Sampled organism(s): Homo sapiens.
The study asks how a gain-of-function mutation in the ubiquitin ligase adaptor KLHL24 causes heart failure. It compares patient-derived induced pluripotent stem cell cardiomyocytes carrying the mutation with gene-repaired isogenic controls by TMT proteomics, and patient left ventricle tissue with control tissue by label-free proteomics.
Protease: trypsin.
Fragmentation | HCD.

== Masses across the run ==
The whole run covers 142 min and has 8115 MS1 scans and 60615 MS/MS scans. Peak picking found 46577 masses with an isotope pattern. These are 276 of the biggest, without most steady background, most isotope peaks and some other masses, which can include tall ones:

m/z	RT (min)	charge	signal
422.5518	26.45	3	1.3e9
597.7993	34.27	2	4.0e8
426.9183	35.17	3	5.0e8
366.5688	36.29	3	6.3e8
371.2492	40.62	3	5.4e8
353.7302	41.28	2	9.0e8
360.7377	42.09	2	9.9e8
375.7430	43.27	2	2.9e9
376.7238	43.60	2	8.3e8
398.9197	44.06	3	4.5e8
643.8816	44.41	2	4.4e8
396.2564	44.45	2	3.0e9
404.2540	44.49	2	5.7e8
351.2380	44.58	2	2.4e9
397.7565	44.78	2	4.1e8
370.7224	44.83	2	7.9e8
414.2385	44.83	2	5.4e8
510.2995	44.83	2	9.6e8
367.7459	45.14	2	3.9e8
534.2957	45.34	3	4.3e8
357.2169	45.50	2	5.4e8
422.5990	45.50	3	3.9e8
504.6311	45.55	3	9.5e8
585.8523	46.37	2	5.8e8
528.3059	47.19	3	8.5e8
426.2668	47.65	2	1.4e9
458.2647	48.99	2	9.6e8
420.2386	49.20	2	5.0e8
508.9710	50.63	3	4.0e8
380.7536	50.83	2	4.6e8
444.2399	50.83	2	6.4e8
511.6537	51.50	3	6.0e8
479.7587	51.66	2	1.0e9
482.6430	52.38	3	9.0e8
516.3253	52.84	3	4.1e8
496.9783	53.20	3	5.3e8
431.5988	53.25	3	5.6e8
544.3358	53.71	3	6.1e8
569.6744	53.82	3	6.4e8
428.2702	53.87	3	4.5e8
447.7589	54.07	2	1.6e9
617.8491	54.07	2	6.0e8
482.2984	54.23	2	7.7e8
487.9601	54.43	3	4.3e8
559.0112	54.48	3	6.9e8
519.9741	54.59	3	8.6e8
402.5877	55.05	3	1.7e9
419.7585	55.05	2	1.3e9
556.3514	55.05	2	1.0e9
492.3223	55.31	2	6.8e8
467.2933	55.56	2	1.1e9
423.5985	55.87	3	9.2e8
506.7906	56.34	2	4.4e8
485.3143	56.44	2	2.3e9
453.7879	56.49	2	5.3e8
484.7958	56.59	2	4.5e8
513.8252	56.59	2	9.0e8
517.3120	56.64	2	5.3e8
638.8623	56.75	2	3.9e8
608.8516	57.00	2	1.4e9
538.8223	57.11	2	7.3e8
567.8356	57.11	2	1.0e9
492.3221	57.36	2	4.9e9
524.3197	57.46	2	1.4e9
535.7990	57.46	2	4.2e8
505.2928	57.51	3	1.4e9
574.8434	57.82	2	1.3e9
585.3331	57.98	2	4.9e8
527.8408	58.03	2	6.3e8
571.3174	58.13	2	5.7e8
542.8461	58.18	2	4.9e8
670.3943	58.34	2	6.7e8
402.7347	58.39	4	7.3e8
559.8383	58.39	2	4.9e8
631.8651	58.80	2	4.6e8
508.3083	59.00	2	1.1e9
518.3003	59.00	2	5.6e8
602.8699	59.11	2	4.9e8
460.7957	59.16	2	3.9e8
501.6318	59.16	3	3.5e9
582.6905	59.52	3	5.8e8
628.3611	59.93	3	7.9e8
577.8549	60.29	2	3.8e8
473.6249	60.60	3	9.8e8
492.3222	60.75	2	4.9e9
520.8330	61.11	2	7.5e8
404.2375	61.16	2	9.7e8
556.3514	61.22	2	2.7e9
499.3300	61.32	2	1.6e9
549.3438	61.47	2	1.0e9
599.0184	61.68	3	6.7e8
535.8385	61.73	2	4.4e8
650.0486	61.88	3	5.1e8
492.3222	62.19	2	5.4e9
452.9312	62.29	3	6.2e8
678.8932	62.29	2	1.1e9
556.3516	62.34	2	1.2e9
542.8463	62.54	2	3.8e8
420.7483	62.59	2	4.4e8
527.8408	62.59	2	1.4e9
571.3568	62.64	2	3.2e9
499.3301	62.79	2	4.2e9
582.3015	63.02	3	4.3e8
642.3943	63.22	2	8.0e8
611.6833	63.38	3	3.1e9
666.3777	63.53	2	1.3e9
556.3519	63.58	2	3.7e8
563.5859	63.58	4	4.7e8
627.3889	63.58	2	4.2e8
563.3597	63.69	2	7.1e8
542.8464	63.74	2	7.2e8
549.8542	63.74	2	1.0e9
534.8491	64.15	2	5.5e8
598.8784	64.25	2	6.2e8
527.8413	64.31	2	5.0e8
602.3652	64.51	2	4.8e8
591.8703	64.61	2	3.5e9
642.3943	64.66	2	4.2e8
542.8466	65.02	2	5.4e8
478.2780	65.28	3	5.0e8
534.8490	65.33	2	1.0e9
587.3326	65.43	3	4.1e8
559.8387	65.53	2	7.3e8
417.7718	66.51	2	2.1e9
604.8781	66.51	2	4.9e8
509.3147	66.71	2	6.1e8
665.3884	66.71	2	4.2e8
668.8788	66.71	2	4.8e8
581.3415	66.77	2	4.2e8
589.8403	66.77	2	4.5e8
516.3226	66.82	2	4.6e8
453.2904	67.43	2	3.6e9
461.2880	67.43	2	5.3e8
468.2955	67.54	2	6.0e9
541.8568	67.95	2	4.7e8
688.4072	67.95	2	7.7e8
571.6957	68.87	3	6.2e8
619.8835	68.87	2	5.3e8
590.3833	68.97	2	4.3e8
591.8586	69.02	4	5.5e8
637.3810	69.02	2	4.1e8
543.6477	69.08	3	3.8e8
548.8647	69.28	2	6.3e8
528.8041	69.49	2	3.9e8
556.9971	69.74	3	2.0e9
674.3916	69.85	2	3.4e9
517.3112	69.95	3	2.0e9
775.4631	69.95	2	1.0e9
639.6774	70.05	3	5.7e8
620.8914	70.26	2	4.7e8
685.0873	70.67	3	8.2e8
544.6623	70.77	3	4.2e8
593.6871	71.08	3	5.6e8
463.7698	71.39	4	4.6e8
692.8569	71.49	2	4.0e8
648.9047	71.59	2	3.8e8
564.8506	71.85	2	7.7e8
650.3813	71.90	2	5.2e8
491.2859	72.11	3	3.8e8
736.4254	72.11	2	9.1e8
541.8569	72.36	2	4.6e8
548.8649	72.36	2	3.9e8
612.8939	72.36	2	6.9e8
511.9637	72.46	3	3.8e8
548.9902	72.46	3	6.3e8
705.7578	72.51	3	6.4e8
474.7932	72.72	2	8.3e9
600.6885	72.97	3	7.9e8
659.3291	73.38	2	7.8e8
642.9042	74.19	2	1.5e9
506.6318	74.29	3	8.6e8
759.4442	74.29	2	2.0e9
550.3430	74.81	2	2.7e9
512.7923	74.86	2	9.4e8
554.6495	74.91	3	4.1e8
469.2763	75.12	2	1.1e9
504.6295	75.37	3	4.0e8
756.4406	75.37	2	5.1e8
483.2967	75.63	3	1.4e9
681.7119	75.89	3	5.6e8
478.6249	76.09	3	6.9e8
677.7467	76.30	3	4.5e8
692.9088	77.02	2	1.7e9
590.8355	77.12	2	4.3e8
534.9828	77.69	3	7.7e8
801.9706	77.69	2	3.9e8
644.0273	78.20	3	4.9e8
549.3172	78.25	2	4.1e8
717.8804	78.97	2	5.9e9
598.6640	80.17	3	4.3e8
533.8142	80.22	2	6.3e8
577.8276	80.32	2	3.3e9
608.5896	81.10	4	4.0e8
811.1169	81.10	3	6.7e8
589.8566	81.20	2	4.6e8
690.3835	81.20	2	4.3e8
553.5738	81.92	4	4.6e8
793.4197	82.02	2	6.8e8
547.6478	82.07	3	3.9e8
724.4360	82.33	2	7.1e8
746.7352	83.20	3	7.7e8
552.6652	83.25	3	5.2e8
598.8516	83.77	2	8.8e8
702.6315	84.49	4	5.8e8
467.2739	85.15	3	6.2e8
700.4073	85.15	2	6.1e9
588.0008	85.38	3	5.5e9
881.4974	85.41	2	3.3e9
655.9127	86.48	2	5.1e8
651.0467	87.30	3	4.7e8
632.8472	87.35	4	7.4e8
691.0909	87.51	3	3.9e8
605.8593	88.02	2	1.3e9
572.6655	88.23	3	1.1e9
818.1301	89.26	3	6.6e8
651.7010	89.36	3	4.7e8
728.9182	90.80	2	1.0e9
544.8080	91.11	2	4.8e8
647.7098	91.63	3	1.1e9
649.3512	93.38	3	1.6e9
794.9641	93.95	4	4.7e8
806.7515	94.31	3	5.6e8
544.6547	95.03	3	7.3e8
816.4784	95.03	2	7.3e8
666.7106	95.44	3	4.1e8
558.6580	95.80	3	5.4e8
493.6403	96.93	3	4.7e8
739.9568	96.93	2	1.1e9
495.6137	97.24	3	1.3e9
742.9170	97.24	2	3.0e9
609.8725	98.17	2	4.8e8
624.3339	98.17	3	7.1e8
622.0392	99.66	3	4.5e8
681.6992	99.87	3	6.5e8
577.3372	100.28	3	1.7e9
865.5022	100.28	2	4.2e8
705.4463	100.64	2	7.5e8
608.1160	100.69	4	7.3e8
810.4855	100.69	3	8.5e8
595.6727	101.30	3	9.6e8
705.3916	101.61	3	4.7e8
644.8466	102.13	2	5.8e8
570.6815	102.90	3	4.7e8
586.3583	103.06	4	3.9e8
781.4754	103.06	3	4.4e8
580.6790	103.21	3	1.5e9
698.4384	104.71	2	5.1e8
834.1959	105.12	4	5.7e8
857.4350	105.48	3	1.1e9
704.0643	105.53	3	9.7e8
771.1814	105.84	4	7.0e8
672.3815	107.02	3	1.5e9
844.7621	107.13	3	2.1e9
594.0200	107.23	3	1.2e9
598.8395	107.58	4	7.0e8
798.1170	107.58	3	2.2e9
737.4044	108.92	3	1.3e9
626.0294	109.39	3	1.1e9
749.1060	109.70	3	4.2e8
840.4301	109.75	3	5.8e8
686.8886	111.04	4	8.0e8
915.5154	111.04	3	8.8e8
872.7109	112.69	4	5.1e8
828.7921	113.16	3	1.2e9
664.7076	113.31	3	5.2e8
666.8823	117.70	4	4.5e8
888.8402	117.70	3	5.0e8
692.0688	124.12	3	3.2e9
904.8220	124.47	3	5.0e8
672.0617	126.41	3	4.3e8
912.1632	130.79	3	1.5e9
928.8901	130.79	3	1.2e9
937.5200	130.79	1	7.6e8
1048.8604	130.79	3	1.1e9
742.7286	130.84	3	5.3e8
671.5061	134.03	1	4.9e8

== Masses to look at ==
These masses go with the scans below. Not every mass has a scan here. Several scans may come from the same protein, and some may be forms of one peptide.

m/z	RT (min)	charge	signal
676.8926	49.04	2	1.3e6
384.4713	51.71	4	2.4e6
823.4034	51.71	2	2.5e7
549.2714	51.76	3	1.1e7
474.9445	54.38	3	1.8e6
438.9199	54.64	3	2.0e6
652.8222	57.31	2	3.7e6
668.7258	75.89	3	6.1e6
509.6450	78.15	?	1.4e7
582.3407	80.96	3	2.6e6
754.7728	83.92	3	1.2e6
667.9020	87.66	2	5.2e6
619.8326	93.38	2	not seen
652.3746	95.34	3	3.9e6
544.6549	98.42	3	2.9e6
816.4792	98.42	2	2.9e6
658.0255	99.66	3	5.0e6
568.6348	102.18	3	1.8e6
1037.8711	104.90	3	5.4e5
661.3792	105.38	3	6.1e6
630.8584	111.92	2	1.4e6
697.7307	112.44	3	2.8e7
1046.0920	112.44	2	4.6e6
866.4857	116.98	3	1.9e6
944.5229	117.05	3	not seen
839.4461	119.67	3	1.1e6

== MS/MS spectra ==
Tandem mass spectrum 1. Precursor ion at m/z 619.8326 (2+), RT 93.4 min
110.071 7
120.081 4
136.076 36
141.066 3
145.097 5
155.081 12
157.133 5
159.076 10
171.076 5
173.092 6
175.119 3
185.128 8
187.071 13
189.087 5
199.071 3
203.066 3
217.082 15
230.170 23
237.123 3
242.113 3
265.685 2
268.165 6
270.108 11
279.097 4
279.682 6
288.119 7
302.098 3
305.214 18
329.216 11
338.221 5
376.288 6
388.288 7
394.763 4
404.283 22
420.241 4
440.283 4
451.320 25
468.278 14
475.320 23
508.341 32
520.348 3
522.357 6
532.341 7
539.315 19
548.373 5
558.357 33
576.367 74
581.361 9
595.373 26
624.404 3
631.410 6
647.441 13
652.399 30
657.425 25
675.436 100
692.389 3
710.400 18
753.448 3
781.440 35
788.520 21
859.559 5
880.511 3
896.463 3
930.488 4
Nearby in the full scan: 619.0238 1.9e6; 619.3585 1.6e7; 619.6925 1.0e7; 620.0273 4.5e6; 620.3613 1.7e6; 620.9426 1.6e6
Interpreted peaks: -
Top candidate: none found
Part of the spectrum fits: (+304.21)-VATVLATDADSGK(+304.21) (3+), giving 451.320 y1+, 475.320 b2+, 508.341 y2+, 576.367 b3+, 595.373 y3+, 675.436 b4+, 710.400 y4+, 781.440 y5+, 788.520 b5+, 859.559 b6+, 896.463 y6+

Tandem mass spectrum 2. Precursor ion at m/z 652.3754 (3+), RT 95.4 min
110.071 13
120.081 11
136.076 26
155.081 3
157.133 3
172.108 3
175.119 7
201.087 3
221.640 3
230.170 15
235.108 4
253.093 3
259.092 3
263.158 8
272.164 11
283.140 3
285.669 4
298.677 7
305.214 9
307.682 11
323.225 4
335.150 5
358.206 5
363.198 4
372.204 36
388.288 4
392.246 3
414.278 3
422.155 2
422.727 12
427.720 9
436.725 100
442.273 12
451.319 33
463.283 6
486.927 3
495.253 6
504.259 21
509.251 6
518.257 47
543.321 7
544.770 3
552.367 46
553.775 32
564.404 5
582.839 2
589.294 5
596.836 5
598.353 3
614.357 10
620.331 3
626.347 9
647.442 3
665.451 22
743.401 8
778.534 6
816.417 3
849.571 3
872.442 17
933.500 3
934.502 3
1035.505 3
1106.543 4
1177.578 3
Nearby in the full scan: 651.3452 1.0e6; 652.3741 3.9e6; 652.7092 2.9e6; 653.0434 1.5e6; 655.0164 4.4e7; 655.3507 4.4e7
Interpreted peaks: 110.071 H immonium, 136.076 Y immonium, 201.087 int(AE), 221.640 b1++, 235.108 int(YA), 259.092 int(EE), 263.158 b2-H2O++, 272.164 b2++, 298.677 b3-H2O++, 305.214 cleaved tag, 307.682 b3++, 363.198 b4-H2O++, 372.204 b4++, 414.278 a1+, 422.155 int(EEY), 427.720 b5-H2O++, 436.725 b5++, 442.273 b1+, 451.319 y1+, 509.251 b6-H2O++, 518.257 b6++, 543.321 b2+, 544.770 b7-H2O++, 552.367 y2+, 553.775 b7++, 589.294 b8++, 598.353 y8-NH3++, 614.357 b3+, 647.442 y3-H2O+, 665.451 y3+, 743.401 b4+, 778.534 y4+, 849.571 y5+, 872.442 b5+, 1035.505 b6+, 1106.543 b7+, 1177.578 b8+
Top candidate: (+304.21)-HTAEEYAALLTK(+304.21)
Conf.: 99%
From: NmrA-like family domain-containing protein 1 (NMRAL1, Q9HBL8)

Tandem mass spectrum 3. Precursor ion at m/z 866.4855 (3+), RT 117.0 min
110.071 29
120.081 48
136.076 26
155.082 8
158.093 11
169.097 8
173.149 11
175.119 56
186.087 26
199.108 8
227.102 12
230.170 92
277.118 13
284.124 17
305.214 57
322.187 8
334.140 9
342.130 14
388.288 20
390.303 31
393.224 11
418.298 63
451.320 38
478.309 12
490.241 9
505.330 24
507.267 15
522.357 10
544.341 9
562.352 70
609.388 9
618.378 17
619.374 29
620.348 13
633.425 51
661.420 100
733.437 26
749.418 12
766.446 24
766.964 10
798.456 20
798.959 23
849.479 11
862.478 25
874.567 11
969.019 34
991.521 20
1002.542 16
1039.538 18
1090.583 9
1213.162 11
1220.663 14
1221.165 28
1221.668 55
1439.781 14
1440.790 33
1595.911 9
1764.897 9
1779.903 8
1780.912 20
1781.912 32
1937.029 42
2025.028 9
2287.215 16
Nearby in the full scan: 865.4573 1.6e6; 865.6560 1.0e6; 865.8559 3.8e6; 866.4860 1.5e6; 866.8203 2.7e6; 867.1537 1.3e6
Interpreted peaks: 120.081 F immonium, 158.093 y1-NH3+, 175.119 y1+, 186.087 int(NA), 199.108 int(PE-CO), 227.102 int(PE), 305.214 cleaved tag, 322.187 y2+, 342.130 int(PED), 390.303 a1+, 393.224 y3+, 418.298 b1+, 490.241 y4-NH3+, 505.330 b2+, 507.267 y4+, 544.341 b3-H2O+, 562.352 b3+, 620.348 y5+, 633.425 a4+, 661.420 b4+, 733.437 y6+, 798.456 y11++, 798.959 y11++ 13C, 862.478 y7+, 969.019 y14++, 991.521 y8+, 1002.542 b7+, 1090.583 y17++, 1595.911 y11+, 1937.029 y14+
Top candidate: (+304.21)-LSGVPEDATK(+304.21)EEILNAFR
Conf.: 99%
From: RNA-binding protein 6 (RBM6, P78332)

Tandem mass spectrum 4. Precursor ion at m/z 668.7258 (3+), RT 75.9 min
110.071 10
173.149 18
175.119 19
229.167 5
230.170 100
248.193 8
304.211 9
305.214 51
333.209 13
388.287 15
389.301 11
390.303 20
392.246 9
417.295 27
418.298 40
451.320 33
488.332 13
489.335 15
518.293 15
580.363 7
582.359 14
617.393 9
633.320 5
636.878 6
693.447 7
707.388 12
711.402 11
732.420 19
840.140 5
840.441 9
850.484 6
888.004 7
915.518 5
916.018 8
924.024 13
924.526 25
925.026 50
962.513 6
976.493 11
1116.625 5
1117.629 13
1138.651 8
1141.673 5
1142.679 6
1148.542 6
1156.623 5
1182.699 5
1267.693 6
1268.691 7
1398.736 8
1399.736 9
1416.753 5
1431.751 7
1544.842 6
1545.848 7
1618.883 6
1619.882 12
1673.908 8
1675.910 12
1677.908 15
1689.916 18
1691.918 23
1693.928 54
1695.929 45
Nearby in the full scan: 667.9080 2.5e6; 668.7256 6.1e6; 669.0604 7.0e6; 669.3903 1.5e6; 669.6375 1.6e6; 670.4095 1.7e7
Interpreted peaks: 305.214 cleaved tag, 390.303 a1+, 418.298 b1+, 451.320 y1+, 489.335 b2+, 582.359 y2+, 617.393 b3+, 636.878 y5++, 711.402 y3+, 732.420 b4+, 840.441 y4+
Top candidate: (+304.21)-LAQDK(+304.21)EEMK(+304.21)
Conf.: 99%
From: Golgin subfamily A member 2 (GOLGA2, Q08379)

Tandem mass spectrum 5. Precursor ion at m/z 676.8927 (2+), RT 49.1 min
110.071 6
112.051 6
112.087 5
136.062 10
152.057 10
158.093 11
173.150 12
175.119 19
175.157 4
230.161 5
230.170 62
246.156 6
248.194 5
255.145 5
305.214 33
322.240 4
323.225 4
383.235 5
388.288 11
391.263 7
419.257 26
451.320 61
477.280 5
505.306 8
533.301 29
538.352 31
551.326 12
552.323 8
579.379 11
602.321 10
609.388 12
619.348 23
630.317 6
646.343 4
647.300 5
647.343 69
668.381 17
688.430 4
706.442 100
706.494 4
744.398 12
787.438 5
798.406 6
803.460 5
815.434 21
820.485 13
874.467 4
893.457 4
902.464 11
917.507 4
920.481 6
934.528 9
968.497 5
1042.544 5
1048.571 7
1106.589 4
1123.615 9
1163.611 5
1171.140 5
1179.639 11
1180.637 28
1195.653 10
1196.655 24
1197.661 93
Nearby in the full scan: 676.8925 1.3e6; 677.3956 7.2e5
Interpreted peaks: 305.214 cleaved tag, 391.263 a1+, 419.257 b1+, 451.320 y1+, 505.306 a2+, 533.301 b2+, 538.352 y2+, 609.388 y3+, 619.348 a3+, 630.317 b3-NH3+, 647.343 b3+, 668.381 precursor-NH3++, 688.430 y4-H2O+, 706.442 y4+, 744.398 b4+, 787.438 a5+, 798.406 b5-NH3+, 803.460 y5-NH3+, 815.434 b5+, 820.485 y5+, 874.467 a6+, 902.464 b6+, 917.507 y6-NH3+, 934.528 y6+
Top candidate: (+304.21)-NNNPASK(+304.21)
Conf.: 99%
From: Teneurin-3 (TENM3, Q9P273)

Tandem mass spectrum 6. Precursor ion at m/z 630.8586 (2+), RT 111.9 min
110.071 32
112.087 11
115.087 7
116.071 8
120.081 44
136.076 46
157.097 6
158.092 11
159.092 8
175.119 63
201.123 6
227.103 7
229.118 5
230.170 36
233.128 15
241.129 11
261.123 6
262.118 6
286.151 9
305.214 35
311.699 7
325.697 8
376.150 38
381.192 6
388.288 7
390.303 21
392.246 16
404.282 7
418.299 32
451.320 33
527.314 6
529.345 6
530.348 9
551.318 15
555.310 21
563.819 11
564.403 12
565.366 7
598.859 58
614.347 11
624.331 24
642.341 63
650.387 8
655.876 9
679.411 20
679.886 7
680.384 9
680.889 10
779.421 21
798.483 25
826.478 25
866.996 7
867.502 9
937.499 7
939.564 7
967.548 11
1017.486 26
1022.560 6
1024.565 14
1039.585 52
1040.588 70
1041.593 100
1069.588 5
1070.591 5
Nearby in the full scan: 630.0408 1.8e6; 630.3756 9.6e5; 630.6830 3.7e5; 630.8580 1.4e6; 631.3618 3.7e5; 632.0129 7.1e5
Interpreted peaks: 112.087 R-NH3 immonium, 120.081 F immonium, 158.092 y1-NH3+, 175.119 y1+, 305.214 cleaved tag, 390.303 a1+, 418.299 b1+, 565.366 b2+, 598.859 precursor-CH4SO++, 679.411 b4+, 779.421 y7-CH4SO+, 798.483 a5+, 826.478 b5+, 939.564 b6+
Top candidate: (+304.21)-IFGGFLM(+15.99)R
Conf.: 99%
From: Acyl-coenzyme A thioesterase 9, mitochondrial (ACOT9, Q9Y305)

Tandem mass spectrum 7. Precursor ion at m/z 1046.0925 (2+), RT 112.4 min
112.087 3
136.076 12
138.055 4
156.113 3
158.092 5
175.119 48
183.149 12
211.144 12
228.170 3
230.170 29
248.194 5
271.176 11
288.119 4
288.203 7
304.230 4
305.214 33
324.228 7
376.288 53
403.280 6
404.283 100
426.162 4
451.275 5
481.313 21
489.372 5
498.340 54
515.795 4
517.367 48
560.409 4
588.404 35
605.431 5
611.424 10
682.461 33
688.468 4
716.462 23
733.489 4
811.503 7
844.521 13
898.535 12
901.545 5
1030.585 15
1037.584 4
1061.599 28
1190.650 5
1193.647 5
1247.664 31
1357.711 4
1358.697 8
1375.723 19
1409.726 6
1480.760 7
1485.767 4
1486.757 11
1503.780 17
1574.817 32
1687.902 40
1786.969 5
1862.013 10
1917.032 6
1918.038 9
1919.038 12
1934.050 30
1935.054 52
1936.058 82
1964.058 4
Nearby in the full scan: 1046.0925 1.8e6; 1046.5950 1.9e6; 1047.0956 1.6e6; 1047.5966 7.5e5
Interpreted peaks: 112.087 R-NH3 immonium, 136.076 Y immonium, 158.092 y1-NH3+, 175.119 y1+, 183.149 int(IP-CO), 211.144 int(IP), 271.176 y2-NH3+, 288.119 int(SEA), 288.203 y2+, 305.214 cleaved tag, 324.228 int(IPI), 376.288 a1+, 404.283 b1+, 481.313 y4-NH3+, 489.372 a2+, 498.340 y4+, 517.367 b2+, 560.409 a3+, 588.404 b3+, 611.424 y5+, 682.461 y6+, 688.468 a4+, 716.462 b4+, 811.503 y7+, 844.521 b5+, 898.535 y8+, 901.545 b6+, 1030.585 b7+, 1037.584 precursor-NH3++, 1061.599 y9+, 1190.650 y10+, 1193.647 b8+, 1247.664 y11+, 1357.711 y12-H2O+, 1358.697 y12-NH3+, 1375.723 y12+, 1409.726 b10+, 1480.760 b11+, 1485.767 y13-H2O+, 1486.757 y13-NH3+, 1503.780 y13+, 1574.817 y14+, 1687.902 y15+, 1786.969 b14-NH3+
Top candidate: (+304.21)-VLAQQGEYSEAIPILR
Conf.: 99%
From: Peptidyl-prolyl cis-trans isomerase FKBP8 (FKBP8, Q14318)

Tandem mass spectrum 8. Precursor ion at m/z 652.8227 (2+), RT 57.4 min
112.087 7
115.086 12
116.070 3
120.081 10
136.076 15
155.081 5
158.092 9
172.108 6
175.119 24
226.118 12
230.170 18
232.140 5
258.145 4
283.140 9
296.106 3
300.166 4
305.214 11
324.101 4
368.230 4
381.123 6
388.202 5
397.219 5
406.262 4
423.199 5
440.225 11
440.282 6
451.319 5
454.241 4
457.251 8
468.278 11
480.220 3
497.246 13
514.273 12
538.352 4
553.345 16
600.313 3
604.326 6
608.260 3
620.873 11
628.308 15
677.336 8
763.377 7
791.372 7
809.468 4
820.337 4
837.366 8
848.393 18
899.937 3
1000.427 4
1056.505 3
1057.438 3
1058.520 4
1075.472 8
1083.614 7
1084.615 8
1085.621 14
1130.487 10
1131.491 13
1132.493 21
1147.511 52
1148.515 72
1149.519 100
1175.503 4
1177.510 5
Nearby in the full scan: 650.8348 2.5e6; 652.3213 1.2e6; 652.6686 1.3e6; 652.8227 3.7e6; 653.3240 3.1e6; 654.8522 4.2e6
Interpreted peaks: 112.087 R-NH3 immonium, 136.076 Y immonium, 158.092 y1-NH3+, 175.119 y1+, 232.140 y2+, 283.140 int(GPQ), 305.214 cleaved tag, 381.123 int(C(+57.02)YG), 440.225 y4-NH3+, 440.282 a1+, 457.251 y4+, 468.278 b1+, 497.246 y5-NH3+, 514.273 y5+, 600.313 a2+, 628.308 b2+, 677.336 y6+, 763.377 a3+, 791.372 b3+, 820.337 y7-NH3+, 837.366 y7+, 848.393 b4+
Top candidate: (+304.21)-YC(+57.02)YGPQGR
Conf.: 99%
From: Peptidyl-prolyl cis-trans isomerase FKBP8 (FKBP8, Q14318)

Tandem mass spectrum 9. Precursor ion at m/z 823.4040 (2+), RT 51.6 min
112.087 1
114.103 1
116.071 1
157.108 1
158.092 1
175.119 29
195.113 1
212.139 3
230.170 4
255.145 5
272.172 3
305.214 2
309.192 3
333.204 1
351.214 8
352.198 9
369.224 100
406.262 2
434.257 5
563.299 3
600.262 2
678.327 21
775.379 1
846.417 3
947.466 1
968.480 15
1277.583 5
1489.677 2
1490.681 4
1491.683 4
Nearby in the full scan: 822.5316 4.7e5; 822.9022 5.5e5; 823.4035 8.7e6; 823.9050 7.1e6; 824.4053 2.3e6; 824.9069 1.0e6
Interpreted peaks: 112.087 R-NH3 immonium, 157.108 y1-H2O+, 158.092 y1-NH3+, 175.119 y1+, 195.113 int(PP), 255.145 y2-NH3+, 272.172 y2+, 305.214 cleaved tag, 351.214 y3-H2O+, 352.198 y3-NH3+, 369.224 y3+, 406.262 a1+, 434.257 b1+, 563.299 b2+, 678.327 b3+, 775.379 b4+, 846.417 b5+, 947.466 b6+, 968.480 y10+, 1277.583 b10+
Top candidate: (+304.21)-EEDPATGTGDPPR
Conf.: 99%
From: Ubiquitin carboxyl-terminal hydrolase 5 (USP5, P45974)

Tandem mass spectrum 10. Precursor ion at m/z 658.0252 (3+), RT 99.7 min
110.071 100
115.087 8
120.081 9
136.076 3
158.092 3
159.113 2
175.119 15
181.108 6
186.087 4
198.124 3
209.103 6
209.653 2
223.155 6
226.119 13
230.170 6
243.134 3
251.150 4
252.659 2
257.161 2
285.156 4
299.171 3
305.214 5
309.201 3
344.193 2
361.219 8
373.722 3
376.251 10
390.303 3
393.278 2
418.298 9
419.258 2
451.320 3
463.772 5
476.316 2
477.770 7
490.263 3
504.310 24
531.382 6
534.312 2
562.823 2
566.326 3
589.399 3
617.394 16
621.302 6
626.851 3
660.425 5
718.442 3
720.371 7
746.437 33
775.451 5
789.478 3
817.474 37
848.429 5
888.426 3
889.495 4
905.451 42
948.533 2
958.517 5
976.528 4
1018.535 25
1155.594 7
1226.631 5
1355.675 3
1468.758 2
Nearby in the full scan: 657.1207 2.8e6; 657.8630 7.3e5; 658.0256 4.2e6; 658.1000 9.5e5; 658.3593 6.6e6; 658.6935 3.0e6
Interpreted peaks: 110.071 H immonium, 158.092 y1-NH3+, 175.119 y1+, 181.108 int(AH-CO), 186.087 int(GQ), 209.103 int(AH), 223.155 int(HL-CO), 243.134 int(LE), 251.150 int(HL), 257.161 y2-NH3+, 285.156 int(GQV), 299.171 int(LGQ), 305.214 cleaved tag, 344.193 y3-NH3+, 361.219 y3+, 376.251 b1+, 476.316 a2+, 477.770 b6++, 490.263 y4+, 504.310 b2+, 534.312 b7++, 562.823 b8++, 589.399 a3+, 617.394 b3+, 621.302 y5+, 626.851 b9++, 718.442 a4+, 720.371 y6+, 746.437 b4+, 789.478 a5+, 817.474 b5+, 848.429 y7+, 888.426 y8-NH3+, 905.451 y8+, 1018.535 y9+, 1155.594 y10+, 1226.631 y11+, 1355.675 y12+, 1468.758 y13+
Top candidate: (+304.21)-AQLEAHLGQVMESVR
Conf.: 99%
From: Golgin subfamily A member 2 (GOLGA2, Q08379)

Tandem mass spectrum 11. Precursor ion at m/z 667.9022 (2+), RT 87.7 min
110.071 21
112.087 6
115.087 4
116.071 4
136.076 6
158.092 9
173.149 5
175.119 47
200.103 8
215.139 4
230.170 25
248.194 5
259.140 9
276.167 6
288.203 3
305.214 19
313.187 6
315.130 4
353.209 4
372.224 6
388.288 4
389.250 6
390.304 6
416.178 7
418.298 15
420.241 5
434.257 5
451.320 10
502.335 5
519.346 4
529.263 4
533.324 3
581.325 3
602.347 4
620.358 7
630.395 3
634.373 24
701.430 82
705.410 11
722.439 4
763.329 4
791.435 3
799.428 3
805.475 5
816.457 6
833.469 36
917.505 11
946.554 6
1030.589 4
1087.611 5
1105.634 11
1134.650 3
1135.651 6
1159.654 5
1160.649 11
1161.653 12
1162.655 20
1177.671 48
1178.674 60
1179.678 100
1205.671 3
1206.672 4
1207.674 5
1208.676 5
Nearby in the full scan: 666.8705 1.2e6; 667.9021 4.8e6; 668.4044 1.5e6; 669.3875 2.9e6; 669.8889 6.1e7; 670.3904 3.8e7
Interpreted peaks: 112.087 R-NH3 immonium, 158.092 y1-NH3+, 175.119 y1+, 259.140 y2-NH3+, 276.167 y2+, 305.214 cleaved tag, 313.187 int(AQI), 315.130 int(DAQ), 372.224 y3-NH3+, 389.250 y3+, 390.304 a1+, 416.178 int(TDAQ), 418.298 b1+, 502.335 y4+, 519.346 b2+, 630.395 y5+, 634.373 b3+, 701.430 y6+, 705.410 b4+, 799.428 y7-NH3+, 805.475 a5+, 816.457 y7+, 833.469 b5+, 917.505 y8+, 946.554 b6+
Top candidate: (+304.21)-LTDAQILTR
Conf.: 99%
From: Replication factor C subunit 2 (RFC2, P35250)

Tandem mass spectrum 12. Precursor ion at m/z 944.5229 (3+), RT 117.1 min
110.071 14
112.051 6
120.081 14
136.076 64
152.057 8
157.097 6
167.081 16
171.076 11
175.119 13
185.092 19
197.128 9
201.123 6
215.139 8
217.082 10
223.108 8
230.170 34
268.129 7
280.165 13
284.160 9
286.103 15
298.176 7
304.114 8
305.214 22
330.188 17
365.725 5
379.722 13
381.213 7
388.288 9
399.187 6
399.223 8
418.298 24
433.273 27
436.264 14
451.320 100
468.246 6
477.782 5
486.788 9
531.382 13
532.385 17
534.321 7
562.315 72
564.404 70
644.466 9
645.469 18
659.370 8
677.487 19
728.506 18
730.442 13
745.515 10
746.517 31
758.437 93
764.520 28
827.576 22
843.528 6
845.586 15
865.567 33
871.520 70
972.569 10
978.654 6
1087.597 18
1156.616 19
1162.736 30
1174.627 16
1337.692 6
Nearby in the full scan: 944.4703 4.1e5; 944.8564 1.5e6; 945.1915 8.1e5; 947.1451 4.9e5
Interpreted peaks: 136.076 Y immonium, 157.097 int(PS-CO), 167.081 int(PS-H2O), 185.092 int(PS), 197.128 int(PV), 201.123 int(SI), 215.139 int(IT), 217.082 int(TD), 280.165 int(PSI-H2O), 286.103 int(TDS-H2O), 298.176 int(PSI), 304.114 int(TDS), 305.214 cleaved tag, 399.223 int(TPSI), 433.273 b1+, 451.320 y1+, 534.321 a2+, 562.315 b2+, 564.404 y2+, 659.370 b3+, 677.487 y3+, 730.442 a4+, 758.437 b4+, 764.520 y4+, 843.528 a5+, 865.567 y5+, 871.520 b5+, 972.569 b6+, 978.654 y6+, 1087.597 b7+, 1156.616 b8-H2O+, 1162.736 y8+, 1174.627 b8+, 1337.692 b9+
Top candidate: (+304.21)-QEPVITDSYSGSTPSITSLIK(+304.21)
Conf.: 99%
From: DmX-like protein 1 (DMXL1, Q9Y485)

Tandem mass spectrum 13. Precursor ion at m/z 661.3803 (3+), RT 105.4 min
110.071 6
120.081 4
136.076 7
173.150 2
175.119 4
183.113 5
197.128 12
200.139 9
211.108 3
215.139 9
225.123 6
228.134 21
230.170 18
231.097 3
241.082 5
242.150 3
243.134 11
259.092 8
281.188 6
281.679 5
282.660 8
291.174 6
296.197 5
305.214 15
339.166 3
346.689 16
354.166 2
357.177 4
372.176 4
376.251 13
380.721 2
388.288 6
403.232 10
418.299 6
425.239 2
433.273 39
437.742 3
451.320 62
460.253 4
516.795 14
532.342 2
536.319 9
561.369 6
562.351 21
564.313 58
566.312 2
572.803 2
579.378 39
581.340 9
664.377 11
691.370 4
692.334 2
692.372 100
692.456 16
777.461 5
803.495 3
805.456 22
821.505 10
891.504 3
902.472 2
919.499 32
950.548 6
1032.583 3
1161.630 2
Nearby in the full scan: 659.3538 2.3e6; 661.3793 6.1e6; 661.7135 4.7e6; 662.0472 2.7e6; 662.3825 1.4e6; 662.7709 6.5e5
Interpreted peaks: 200.139 int(LN-CO), 215.139 int(LE-CO), 225.123 int(LE-H2O), 228.134 int(LN), 231.097 int(EE-CO), 241.082 int(EE-H2O), 242.150 int(QL), 243.134 int(LE), 259.092 int(EE), 281.679 y2-NH3++, 305.214 cleaved tag, 339.166 int(NLE-H2O), 354.166 int(LEE-H2O), 357.177 int(NLE), 372.176 int(LEE), 376.251 b1+, 433.273 b2+, 451.320 y1+, 536.319 a3+, 561.369 y2-H2O+, 562.351 y2-NH3+, 564.313 b3+, 579.378 y2+, 664.377 a4+, 692.372 b4+, 692.456 y3+, 777.461 a5+, 803.495 y4-H2O+, 805.456 b5+, 821.505 y4+, 891.504 a6+, 902.472 b6-NH3+, 919.499 b6+, 950.548 y5+, 1032.583 b7+, 1161.630 b8+
Top candidate: (+304.21)-AGMQLNLEELQK(+304.21)
Conf.: 99%
From: Golgin subfamily A member 2 (GOLGA2, Q08379)

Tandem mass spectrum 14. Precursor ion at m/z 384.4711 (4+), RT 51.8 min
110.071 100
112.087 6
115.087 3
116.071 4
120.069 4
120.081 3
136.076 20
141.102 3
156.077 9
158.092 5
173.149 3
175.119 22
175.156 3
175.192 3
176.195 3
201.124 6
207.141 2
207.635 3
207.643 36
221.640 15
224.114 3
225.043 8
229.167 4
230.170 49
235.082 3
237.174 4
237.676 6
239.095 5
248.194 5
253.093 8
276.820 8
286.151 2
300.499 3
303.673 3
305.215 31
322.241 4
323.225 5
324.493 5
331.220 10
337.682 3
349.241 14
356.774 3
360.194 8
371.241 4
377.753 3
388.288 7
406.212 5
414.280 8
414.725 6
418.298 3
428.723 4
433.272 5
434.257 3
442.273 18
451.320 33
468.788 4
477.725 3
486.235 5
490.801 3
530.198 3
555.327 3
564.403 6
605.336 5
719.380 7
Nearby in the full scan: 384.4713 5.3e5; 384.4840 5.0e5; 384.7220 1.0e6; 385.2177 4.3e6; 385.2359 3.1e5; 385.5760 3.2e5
Interpreted peaks: 110.071 H immonium, 136.076 Y immonium, 221.640 b1++, 253.093 int(HD), 286.151 b4+++, 305.215 cleaved tag, 324.493 b5+++, 360.194 b3++, 414.280 a1+, 428.723 b4++, 442.273 b1+, 451.320 y1+, 477.725 b5-NH3++, 486.235 b5++, 530.198 int(YNHD), 564.403 y2+, 605.336 b2+, 719.380 b3+
Top candidate: (+304.21)-HYNHDLK(+304.21)
Conf.: 99%
From: Fibroleukin (FGL2, Q14314)

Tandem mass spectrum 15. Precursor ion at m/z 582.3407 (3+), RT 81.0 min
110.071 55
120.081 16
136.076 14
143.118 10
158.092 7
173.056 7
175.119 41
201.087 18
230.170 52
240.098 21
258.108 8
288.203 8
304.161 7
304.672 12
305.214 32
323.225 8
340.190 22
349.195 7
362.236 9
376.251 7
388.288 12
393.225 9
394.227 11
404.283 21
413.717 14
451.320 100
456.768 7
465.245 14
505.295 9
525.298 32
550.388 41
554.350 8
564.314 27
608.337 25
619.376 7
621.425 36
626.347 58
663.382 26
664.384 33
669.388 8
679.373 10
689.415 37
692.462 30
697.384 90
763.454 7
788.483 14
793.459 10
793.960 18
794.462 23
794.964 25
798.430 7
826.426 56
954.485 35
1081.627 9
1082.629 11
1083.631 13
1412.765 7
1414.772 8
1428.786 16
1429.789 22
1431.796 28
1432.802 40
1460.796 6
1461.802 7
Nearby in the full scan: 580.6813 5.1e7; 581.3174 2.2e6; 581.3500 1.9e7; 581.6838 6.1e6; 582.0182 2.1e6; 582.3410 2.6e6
Interpreted peaks: 136.076 Y immonium, 305.214 cleaved tag, 362.236 b1+, 451.320 y1+, 525.298 b2+, 550.388 y2+, 608.337 b3-H2O+, 621.425 y3+, 626.347 b3+, 669.388 a4+, 679.373 b4-H2O+, 692.462 y4+, 697.384 b4+, 798.430 a5+, 826.426 b5+, 954.485 b6+
Top candidate: (+304.21)-GYTAEQVAAVK(+304.21)
Conf.: 99%
From: DnaJ homolog subfamily B member 12 (DNAJB12, Q9NXW2)

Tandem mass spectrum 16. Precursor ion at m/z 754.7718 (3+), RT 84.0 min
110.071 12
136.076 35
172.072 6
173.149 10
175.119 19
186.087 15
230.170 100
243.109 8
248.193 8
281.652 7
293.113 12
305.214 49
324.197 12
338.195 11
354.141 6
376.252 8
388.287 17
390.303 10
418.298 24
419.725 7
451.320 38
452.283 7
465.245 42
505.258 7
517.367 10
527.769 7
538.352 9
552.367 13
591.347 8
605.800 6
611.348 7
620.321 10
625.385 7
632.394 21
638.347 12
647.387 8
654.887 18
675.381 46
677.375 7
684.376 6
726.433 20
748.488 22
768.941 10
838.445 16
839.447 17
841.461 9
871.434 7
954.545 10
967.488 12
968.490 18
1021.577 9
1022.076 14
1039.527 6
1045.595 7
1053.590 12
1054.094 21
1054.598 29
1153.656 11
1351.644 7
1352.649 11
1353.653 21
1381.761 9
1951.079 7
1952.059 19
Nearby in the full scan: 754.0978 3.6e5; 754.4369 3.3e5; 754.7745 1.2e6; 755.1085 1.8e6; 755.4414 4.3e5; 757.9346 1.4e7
Interpreted peaks: 305.214 cleaved tag, 390.303 a1+, 418.298 b1+, 451.320 y1+, 517.367 b2+, 538.352 y2+, 625.385 y3+, 632.394 b3+, 654.887 b6++, 726.433 y4+, 768.941 b8++, 841.461 y5+, 954.545 y6+
Top candidate: (+304.21)-LVDK(+304.21)EDIDTSSK(+304.21)
Conf.: 99%
From: RNA-binding protein 6 (RBM6, P78332)

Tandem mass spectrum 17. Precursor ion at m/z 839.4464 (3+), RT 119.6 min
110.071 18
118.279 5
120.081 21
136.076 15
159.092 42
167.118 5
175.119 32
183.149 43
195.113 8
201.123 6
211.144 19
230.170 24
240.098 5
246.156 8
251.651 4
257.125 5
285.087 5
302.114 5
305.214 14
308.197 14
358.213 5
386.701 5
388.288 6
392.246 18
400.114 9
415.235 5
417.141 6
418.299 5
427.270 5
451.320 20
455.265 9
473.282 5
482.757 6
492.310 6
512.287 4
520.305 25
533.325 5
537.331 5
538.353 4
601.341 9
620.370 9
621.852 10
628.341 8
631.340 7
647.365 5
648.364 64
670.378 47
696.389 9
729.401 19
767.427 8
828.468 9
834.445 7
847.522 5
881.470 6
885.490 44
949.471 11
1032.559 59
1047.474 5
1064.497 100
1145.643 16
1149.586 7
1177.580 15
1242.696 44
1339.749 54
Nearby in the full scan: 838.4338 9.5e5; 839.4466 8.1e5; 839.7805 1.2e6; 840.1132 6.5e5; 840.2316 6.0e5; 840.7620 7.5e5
Interpreted peaks: 120.081 F immonium, 159.092 W immonium, 167.118 int(PP-CO), 175.119 y1+, 183.149 int(IP-CO), 195.113 int(PP), 211.144 int(IP), 246.156 y2+, 257.125 int(QQ), 302.114 int(WD), 305.214 cleaved tag, 308.197 int(IPP), 358.213 int(PIF), 392.246 b1+, 415.235 int(PIFG), 417.141 int(WDD), 455.265 int(PPIF), 473.282 y4+, 492.310 a2+, 512.287 int(PPIFG), 520.305 b2+, 601.341 y5+, 620.370 a3+, 621.852 y11++, 631.340 b3-NH3+, 648.364 b3+, 670.378 y12++, 729.401 y6+, 828.468 y7+, 834.445 b4+, 885.490 y8+, 949.471 b5+, 1032.559 y9+, 1047.474 b6-NH3+, 1064.497 b6+, 1145.643 y10+, 1149.586 a7+, 1177.580 b7+, 1242.696 y11+, 1339.749 y12+
Top candidate: (+304.21)-SQQWDDIPPIFGVQQQVAR
Conf.: 99%
From: Teneurin-3 (TENM3, Q9P273)
Probable second peptide in the scan: (+304.21)-DLYANTVLSGGTTMYPGIADR (3+), giving 533.325 b2+, 628.341 y6+, 696.389 b3+, 767.427 b4+, 881.470 b5+

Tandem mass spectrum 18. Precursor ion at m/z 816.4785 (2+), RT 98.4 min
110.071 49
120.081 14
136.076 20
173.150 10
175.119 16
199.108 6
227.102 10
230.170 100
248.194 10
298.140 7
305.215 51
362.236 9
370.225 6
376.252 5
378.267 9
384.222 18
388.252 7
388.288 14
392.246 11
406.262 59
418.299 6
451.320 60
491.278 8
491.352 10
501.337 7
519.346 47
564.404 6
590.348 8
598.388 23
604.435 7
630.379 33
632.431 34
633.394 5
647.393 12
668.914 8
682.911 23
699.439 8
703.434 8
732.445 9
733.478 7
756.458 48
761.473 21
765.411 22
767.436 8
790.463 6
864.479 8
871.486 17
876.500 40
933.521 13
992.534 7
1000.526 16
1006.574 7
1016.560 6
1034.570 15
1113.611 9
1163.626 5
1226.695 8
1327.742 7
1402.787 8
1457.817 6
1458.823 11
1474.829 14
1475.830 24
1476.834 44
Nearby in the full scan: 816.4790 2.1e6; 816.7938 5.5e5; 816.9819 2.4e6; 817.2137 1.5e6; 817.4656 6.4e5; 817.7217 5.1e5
Interpreted peaks: 120.081 F immonium, 305.215 cleaved tag, 378.267 a1+, 406.262 b1+, 451.320 y1+, 491.352 a2+, 501.337 b2-H2O+, 519.346 b2+, 598.388 y2+, 604.435 a3+, 632.431 b3+, 699.439 y3+, 733.478 a4+, 756.458 y4+, 761.473 b4+, 871.486 y5+, 876.500 b5+, 933.521 b6+, 1000.526 y6+, 1006.574 a7+, 1016.560 b7-H2O+, 1034.570 b7+, 1113.611 y7+, 1163.626 b8-H2O+, 1226.695 y8+
Top candidate: (+304.21)-TLLEDGTFK(+304.21)
Conf.: 99%
From: NmrA-like family domain-containing protein 1 (NMRAL1, Q9HBL8)

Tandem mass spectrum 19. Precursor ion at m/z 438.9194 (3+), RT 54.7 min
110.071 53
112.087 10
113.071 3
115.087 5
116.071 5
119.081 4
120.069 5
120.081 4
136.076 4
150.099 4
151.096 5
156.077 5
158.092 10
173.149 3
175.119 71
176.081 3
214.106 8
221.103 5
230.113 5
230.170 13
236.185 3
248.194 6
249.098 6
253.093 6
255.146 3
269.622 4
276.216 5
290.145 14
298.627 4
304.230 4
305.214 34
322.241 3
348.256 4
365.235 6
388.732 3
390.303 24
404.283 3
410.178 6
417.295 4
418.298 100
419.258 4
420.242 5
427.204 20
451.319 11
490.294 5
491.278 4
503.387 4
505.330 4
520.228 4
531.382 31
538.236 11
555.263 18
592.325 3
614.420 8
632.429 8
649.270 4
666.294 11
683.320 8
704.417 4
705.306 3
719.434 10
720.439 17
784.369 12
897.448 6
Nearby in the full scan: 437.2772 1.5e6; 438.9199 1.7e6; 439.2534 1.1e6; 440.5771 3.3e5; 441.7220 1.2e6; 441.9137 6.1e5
Interpreted peaks: 110.071 H immonium, 112.087 R-NH3 immonium, 158.092 y1-NH3+, 175.119 y1+, 214.106 y3++, 230.113 int(TQ), 253.093 int(HD), 269.622 y4-NH3++, 290.145 y2+, 305.214 cleaved tag, 390.303 a1+, 410.178 y3-NH3+, 418.298 b1+, 427.204 y3+, 503.387 a2+, 531.382 b2+, 538.236 y4-NH3+, 555.263 y4+, 614.420 b3-H2O+, 632.429 b3+, 666.294 y5-NH3+, 683.320 y5+, 784.369 y6+, 897.448 y7+
Top candidate: (+304.21)-LITQQHDR
Conf.: 99%
From: GRIP and coiled-coil domain-containing protein 1 (GCC1, Q96CN9)

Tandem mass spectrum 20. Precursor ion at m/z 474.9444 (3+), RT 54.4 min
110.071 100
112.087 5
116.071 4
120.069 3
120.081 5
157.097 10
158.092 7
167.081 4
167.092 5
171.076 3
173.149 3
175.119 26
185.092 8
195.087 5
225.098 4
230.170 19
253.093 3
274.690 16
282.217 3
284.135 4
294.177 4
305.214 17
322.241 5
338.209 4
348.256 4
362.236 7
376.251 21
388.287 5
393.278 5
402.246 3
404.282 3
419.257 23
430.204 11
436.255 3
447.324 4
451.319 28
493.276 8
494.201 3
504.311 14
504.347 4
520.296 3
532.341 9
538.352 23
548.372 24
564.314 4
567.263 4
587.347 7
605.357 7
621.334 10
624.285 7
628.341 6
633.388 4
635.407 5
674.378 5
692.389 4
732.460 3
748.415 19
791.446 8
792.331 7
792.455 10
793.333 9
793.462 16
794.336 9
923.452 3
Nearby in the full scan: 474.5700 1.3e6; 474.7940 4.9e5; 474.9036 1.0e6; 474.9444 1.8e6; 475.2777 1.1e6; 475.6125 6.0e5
Interpreted peaks: 110.071 H immonium, 305.214 cleaved tag, 338.209 y3++, 419.257 b1+, 451.319 y1+, 504.347 a2+, 532.341 b2+, 538.352 y2+, 633.388 b3+, 748.415 b4+
Top candidate: (+304.21)-NLTDHSK(+304.21)
Conf.: 99%
From: Histone-lysine N-methyltransferase SETD2 (SETD2, Q9BYW2)

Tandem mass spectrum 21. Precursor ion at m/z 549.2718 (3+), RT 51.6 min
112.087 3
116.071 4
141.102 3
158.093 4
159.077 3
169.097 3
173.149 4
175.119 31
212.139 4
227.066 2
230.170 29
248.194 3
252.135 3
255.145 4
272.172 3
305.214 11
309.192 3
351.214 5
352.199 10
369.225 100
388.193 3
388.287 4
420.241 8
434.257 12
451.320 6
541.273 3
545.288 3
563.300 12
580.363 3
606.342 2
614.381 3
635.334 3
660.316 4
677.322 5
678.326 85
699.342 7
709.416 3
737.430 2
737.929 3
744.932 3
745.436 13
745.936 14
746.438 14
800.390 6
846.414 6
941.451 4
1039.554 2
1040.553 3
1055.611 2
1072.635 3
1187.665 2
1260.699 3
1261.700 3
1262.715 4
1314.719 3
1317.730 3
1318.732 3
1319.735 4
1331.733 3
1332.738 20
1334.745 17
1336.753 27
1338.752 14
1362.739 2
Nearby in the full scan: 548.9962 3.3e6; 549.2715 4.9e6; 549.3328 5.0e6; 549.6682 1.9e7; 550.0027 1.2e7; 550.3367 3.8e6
Same neutral mass as scan 9, at another charge and at about the same time. Recurring here: scan 9's b1+, b2+, b3+, b5+, y1+, y2+ and y3+.
Interpreted peaks: 112.087 R-NH3 immonium, 141.102 int(PA-CO), 158.093 y1-NH3+, 159.077 int(TG), 169.097 int(PA), 175.119 y1+, 255.145 y2-NH3+, 272.172 y2+, 305.214 cleaved tag, 351.214 y3-H2O+, 352.199 y3-NH3+, 369.225 y3+, 434.257 b1+, 541.273 y5+, 545.288 b2-H2O+, 563.300 b2+, 660.316 b3-H2O+, 678.326 b3+, 699.342 y7+, 800.390 y8+, 846.414 b5+
Top candidate: (+304.21)-EEDPATGTGDPPR
Conf.: 99%
From: Ubiquitin carboxyl-terminal hydrolase 5 (USP5, P45974)

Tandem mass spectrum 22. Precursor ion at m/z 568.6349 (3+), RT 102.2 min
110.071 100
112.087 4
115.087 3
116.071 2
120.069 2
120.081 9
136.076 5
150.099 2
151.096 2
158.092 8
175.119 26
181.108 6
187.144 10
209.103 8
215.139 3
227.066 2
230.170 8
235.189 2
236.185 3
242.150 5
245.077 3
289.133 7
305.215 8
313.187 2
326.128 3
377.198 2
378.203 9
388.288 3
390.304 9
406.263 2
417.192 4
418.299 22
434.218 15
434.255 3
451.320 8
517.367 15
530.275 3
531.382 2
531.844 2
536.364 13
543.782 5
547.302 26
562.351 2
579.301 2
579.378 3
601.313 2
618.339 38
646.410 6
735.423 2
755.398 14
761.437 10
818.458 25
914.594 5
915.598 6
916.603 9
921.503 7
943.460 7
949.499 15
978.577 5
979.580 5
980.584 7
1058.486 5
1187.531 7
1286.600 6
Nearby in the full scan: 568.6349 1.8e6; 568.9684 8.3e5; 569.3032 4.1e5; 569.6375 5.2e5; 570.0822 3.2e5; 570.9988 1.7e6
Interpreted peaks: 110.071 H immonium, 112.087 R-NH3 immonium, 158.092 y1-NH3+, 175.119 y1+, 181.108 int(HA-CO), 209.103 int(HA), 227.066 int(ED-H2O), 242.150 int(ALG), 245.077 int(ED), 289.133 y2-NH3+, 305.215 cleaved tag, 313.187 int(ALGA), 326.128 int(GMH), 377.198 y3+, 378.203 y7++, 390.304 a1+, 417.192 y4-NH3+, 418.299 b1+, 434.218 y4+, 517.367 b2+, 530.275 y5-NH3+, 543.782 b7++, 547.302 y5+, 579.301 b8++, 601.313 y6-NH3+, 618.339 y6+, 646.410 b3+, 755.398 y7+, 761.437 b4+, 818.458 b5+, 921.503 a6+, 943.460 y9+, 949.499 b6+, 1058.486 y10+, 1187.531 y11+, 1286.600 y12+
Top candidate: (+304.21)-LVEDGMHALGAMR
Conf.: 99%
From: Vacuolar fusion protein MON1 homolog B (MON1B, Q7L1V2)

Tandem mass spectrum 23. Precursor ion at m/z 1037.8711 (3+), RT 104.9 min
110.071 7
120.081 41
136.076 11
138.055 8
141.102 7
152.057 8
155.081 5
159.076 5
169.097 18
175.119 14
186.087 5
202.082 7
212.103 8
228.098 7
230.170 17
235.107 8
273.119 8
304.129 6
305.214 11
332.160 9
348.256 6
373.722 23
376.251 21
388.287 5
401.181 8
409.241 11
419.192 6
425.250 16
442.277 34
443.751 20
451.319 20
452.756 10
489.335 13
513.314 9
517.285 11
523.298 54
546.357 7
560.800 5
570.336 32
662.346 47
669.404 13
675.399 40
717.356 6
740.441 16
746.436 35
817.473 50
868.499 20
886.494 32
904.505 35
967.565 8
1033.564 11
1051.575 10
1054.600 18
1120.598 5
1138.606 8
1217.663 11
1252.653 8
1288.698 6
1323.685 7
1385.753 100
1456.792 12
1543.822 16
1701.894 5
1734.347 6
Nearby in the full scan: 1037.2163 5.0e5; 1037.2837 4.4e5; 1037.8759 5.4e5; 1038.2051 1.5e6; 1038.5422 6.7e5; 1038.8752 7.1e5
Interpreted peaks: 120.081 F immonium, 136.076 Y immonium, 141.102 int(AP-CO), 155.081 int(PG), 159.076 int(AS), 169.097 int(AP), 175.119 y1+, 186.087 int(NA), 202.082 int(SN), 235.107 int(SF), 273.119 int(SNA), 305.214 cleaved tag, 332.160 int(PAY), 348.256 a1+, 376.251 b1+, 419.192 int(PAYS), 425.250 y4-NH3+, 442.277 y4+, 489.335 b2+, 513.314 y5+, 546.357 b3+, 570.336 y6+, 669.404 y7+, 675.399 b4+, 740.441 y8+, 746.436 b5+, 817.473 b6+, 868.499 y9+, 886.494 b7-H2O+, 904.505 b7+, 967.565 y10+, 1033.564 b8-H2O+, 1051.575 b8+, 1054.600 y11+, 1120.598 b9-H2O+, 1138.606 b9+, 1217.663 y12+, 1252.653 b10+, 1288.698 y13+, 1323.685 b11+, 1385.753 y14+, 1456.792 y15+, 1543.822 y16+, 1701.894 y18+
Top candidate: (+304.21)-ALGEAASFSNASSASAPAYSVQAVGAPGLR
Conf.: 99%
From: Vacuolar fusion protein MON1 homolog B (MON1B, Q7L1V2)

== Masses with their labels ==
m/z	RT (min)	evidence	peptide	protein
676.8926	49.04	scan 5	(+304.21)-NNNPASK(+304.21)	TENM3
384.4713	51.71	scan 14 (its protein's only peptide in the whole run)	(+304.21)-HYNHDLK(+304.21)	FGL2 (rests on one peptide)
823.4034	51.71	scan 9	(+304.21)-EEDPATGTGDPPR	USP5
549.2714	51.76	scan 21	(+304.21)-EEDPATGTGDPPR	USP5
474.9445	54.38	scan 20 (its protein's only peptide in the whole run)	(+304.21)-NLTDHSK(+304.21)	SETD2 (rests on one peptide)
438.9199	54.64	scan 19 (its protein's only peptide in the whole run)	(+304.21)-LITQQHDR	GCC1 (rests on one peptide)
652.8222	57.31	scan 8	(+304.21)-YC(+57.02)YGPQGR	FKBP8
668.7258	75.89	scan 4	(+304.21)-LAQDK(+304.21)EEMK(+304.21)	GOLGA2
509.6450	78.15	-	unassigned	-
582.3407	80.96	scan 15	(+304.21)-GYTAEQVAAVK(+304.21)	DNAJB12
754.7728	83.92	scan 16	(+304.21)-LVDK(+304.21)EDIDTSSK(+304.21)	RBM6
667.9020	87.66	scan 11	(+304.21)-LTDAQILTR	RFC2
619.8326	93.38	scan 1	unassigned	-
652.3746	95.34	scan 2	(+304.21)-HTAEEYAALLTK(+304.21)	NMRAL1
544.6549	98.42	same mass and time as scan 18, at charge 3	(+304.21)-TLLEDGTFK(+304.21)	NMRAL1
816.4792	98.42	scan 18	(+304.21)-TLLEDGTFK(+304.21)	NMRAL1
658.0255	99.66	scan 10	(+304.21)-AQLEAHLGQVMESVR	GOLGA2
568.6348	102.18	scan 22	(+304.21)-LVEDGMHALGAMR	MON1B
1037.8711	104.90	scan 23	(+304.21)-ALGEAASFSNASSASAPAYSVQAVGAPGLR	MON1B
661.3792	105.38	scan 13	(+304.21)-AGMQLNLEELQK(+304.21)	GOLGA2
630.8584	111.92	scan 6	(+304.21)-IFGGFLM(+15.99)R	ACOT9
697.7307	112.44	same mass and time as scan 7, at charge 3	(+304.21)-VLAQQGEYSEAIPILR	FKBP8
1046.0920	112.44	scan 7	(+304.21)-VLAQQGEYSEAIPILR	FKBP8
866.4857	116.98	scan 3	(+304.21)-LSGVPEDATK(+304.21)EEILNAFR	RBM6
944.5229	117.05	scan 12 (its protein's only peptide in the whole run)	(+304.21)-QEPVITDSYSGSTPSITSLIK(+304.21)	DMXL1 (rests on one peptide)
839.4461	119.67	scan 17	(+304.21)-SQQWDDIPPIFGVQQQVAR	TENM3

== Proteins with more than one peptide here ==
- Scans 2 and 18: 2 peptides of NmrA-like family domain-containing protein 1 (NMRAL1, Q9HBL8). These scans cover residues 23-31 and 219-230 of its 299 residues.
- Scans 3 and 16: 2 peptides of RNA-binding protein 6 (RBM6, P78332). These scans cover residues 460-477 and 1043-1054 of its 1123 residues.
- Scans 4, 10 and 13: 3 peptides of Golgin subfamily A member 2 (GOLGA2, Q08379). These scans cover residues 329-340, 373-387 and 871-879 of its 1002 residues.
- Scans 5 and 17: 2 peptides of Teneurin-3 (TENM3, Q9P273). These scans cover residues 2389-2395 and 2441-2459 of its 2699 residues.
- Scans 7 and 8: 2 peptides of Peptidyl-prolyl cis-trans isomerase FKBP8 (FKBP8, Q14318). These scans cover residues 177-184 and 315-330 of its 412 residues.
- Scans 22 and 23: 2 peptides of Vacuolar fusion protein MON1 homolog B (MON1B, Q7L1V2). These scans cover residues 369-411 of its 547 residues.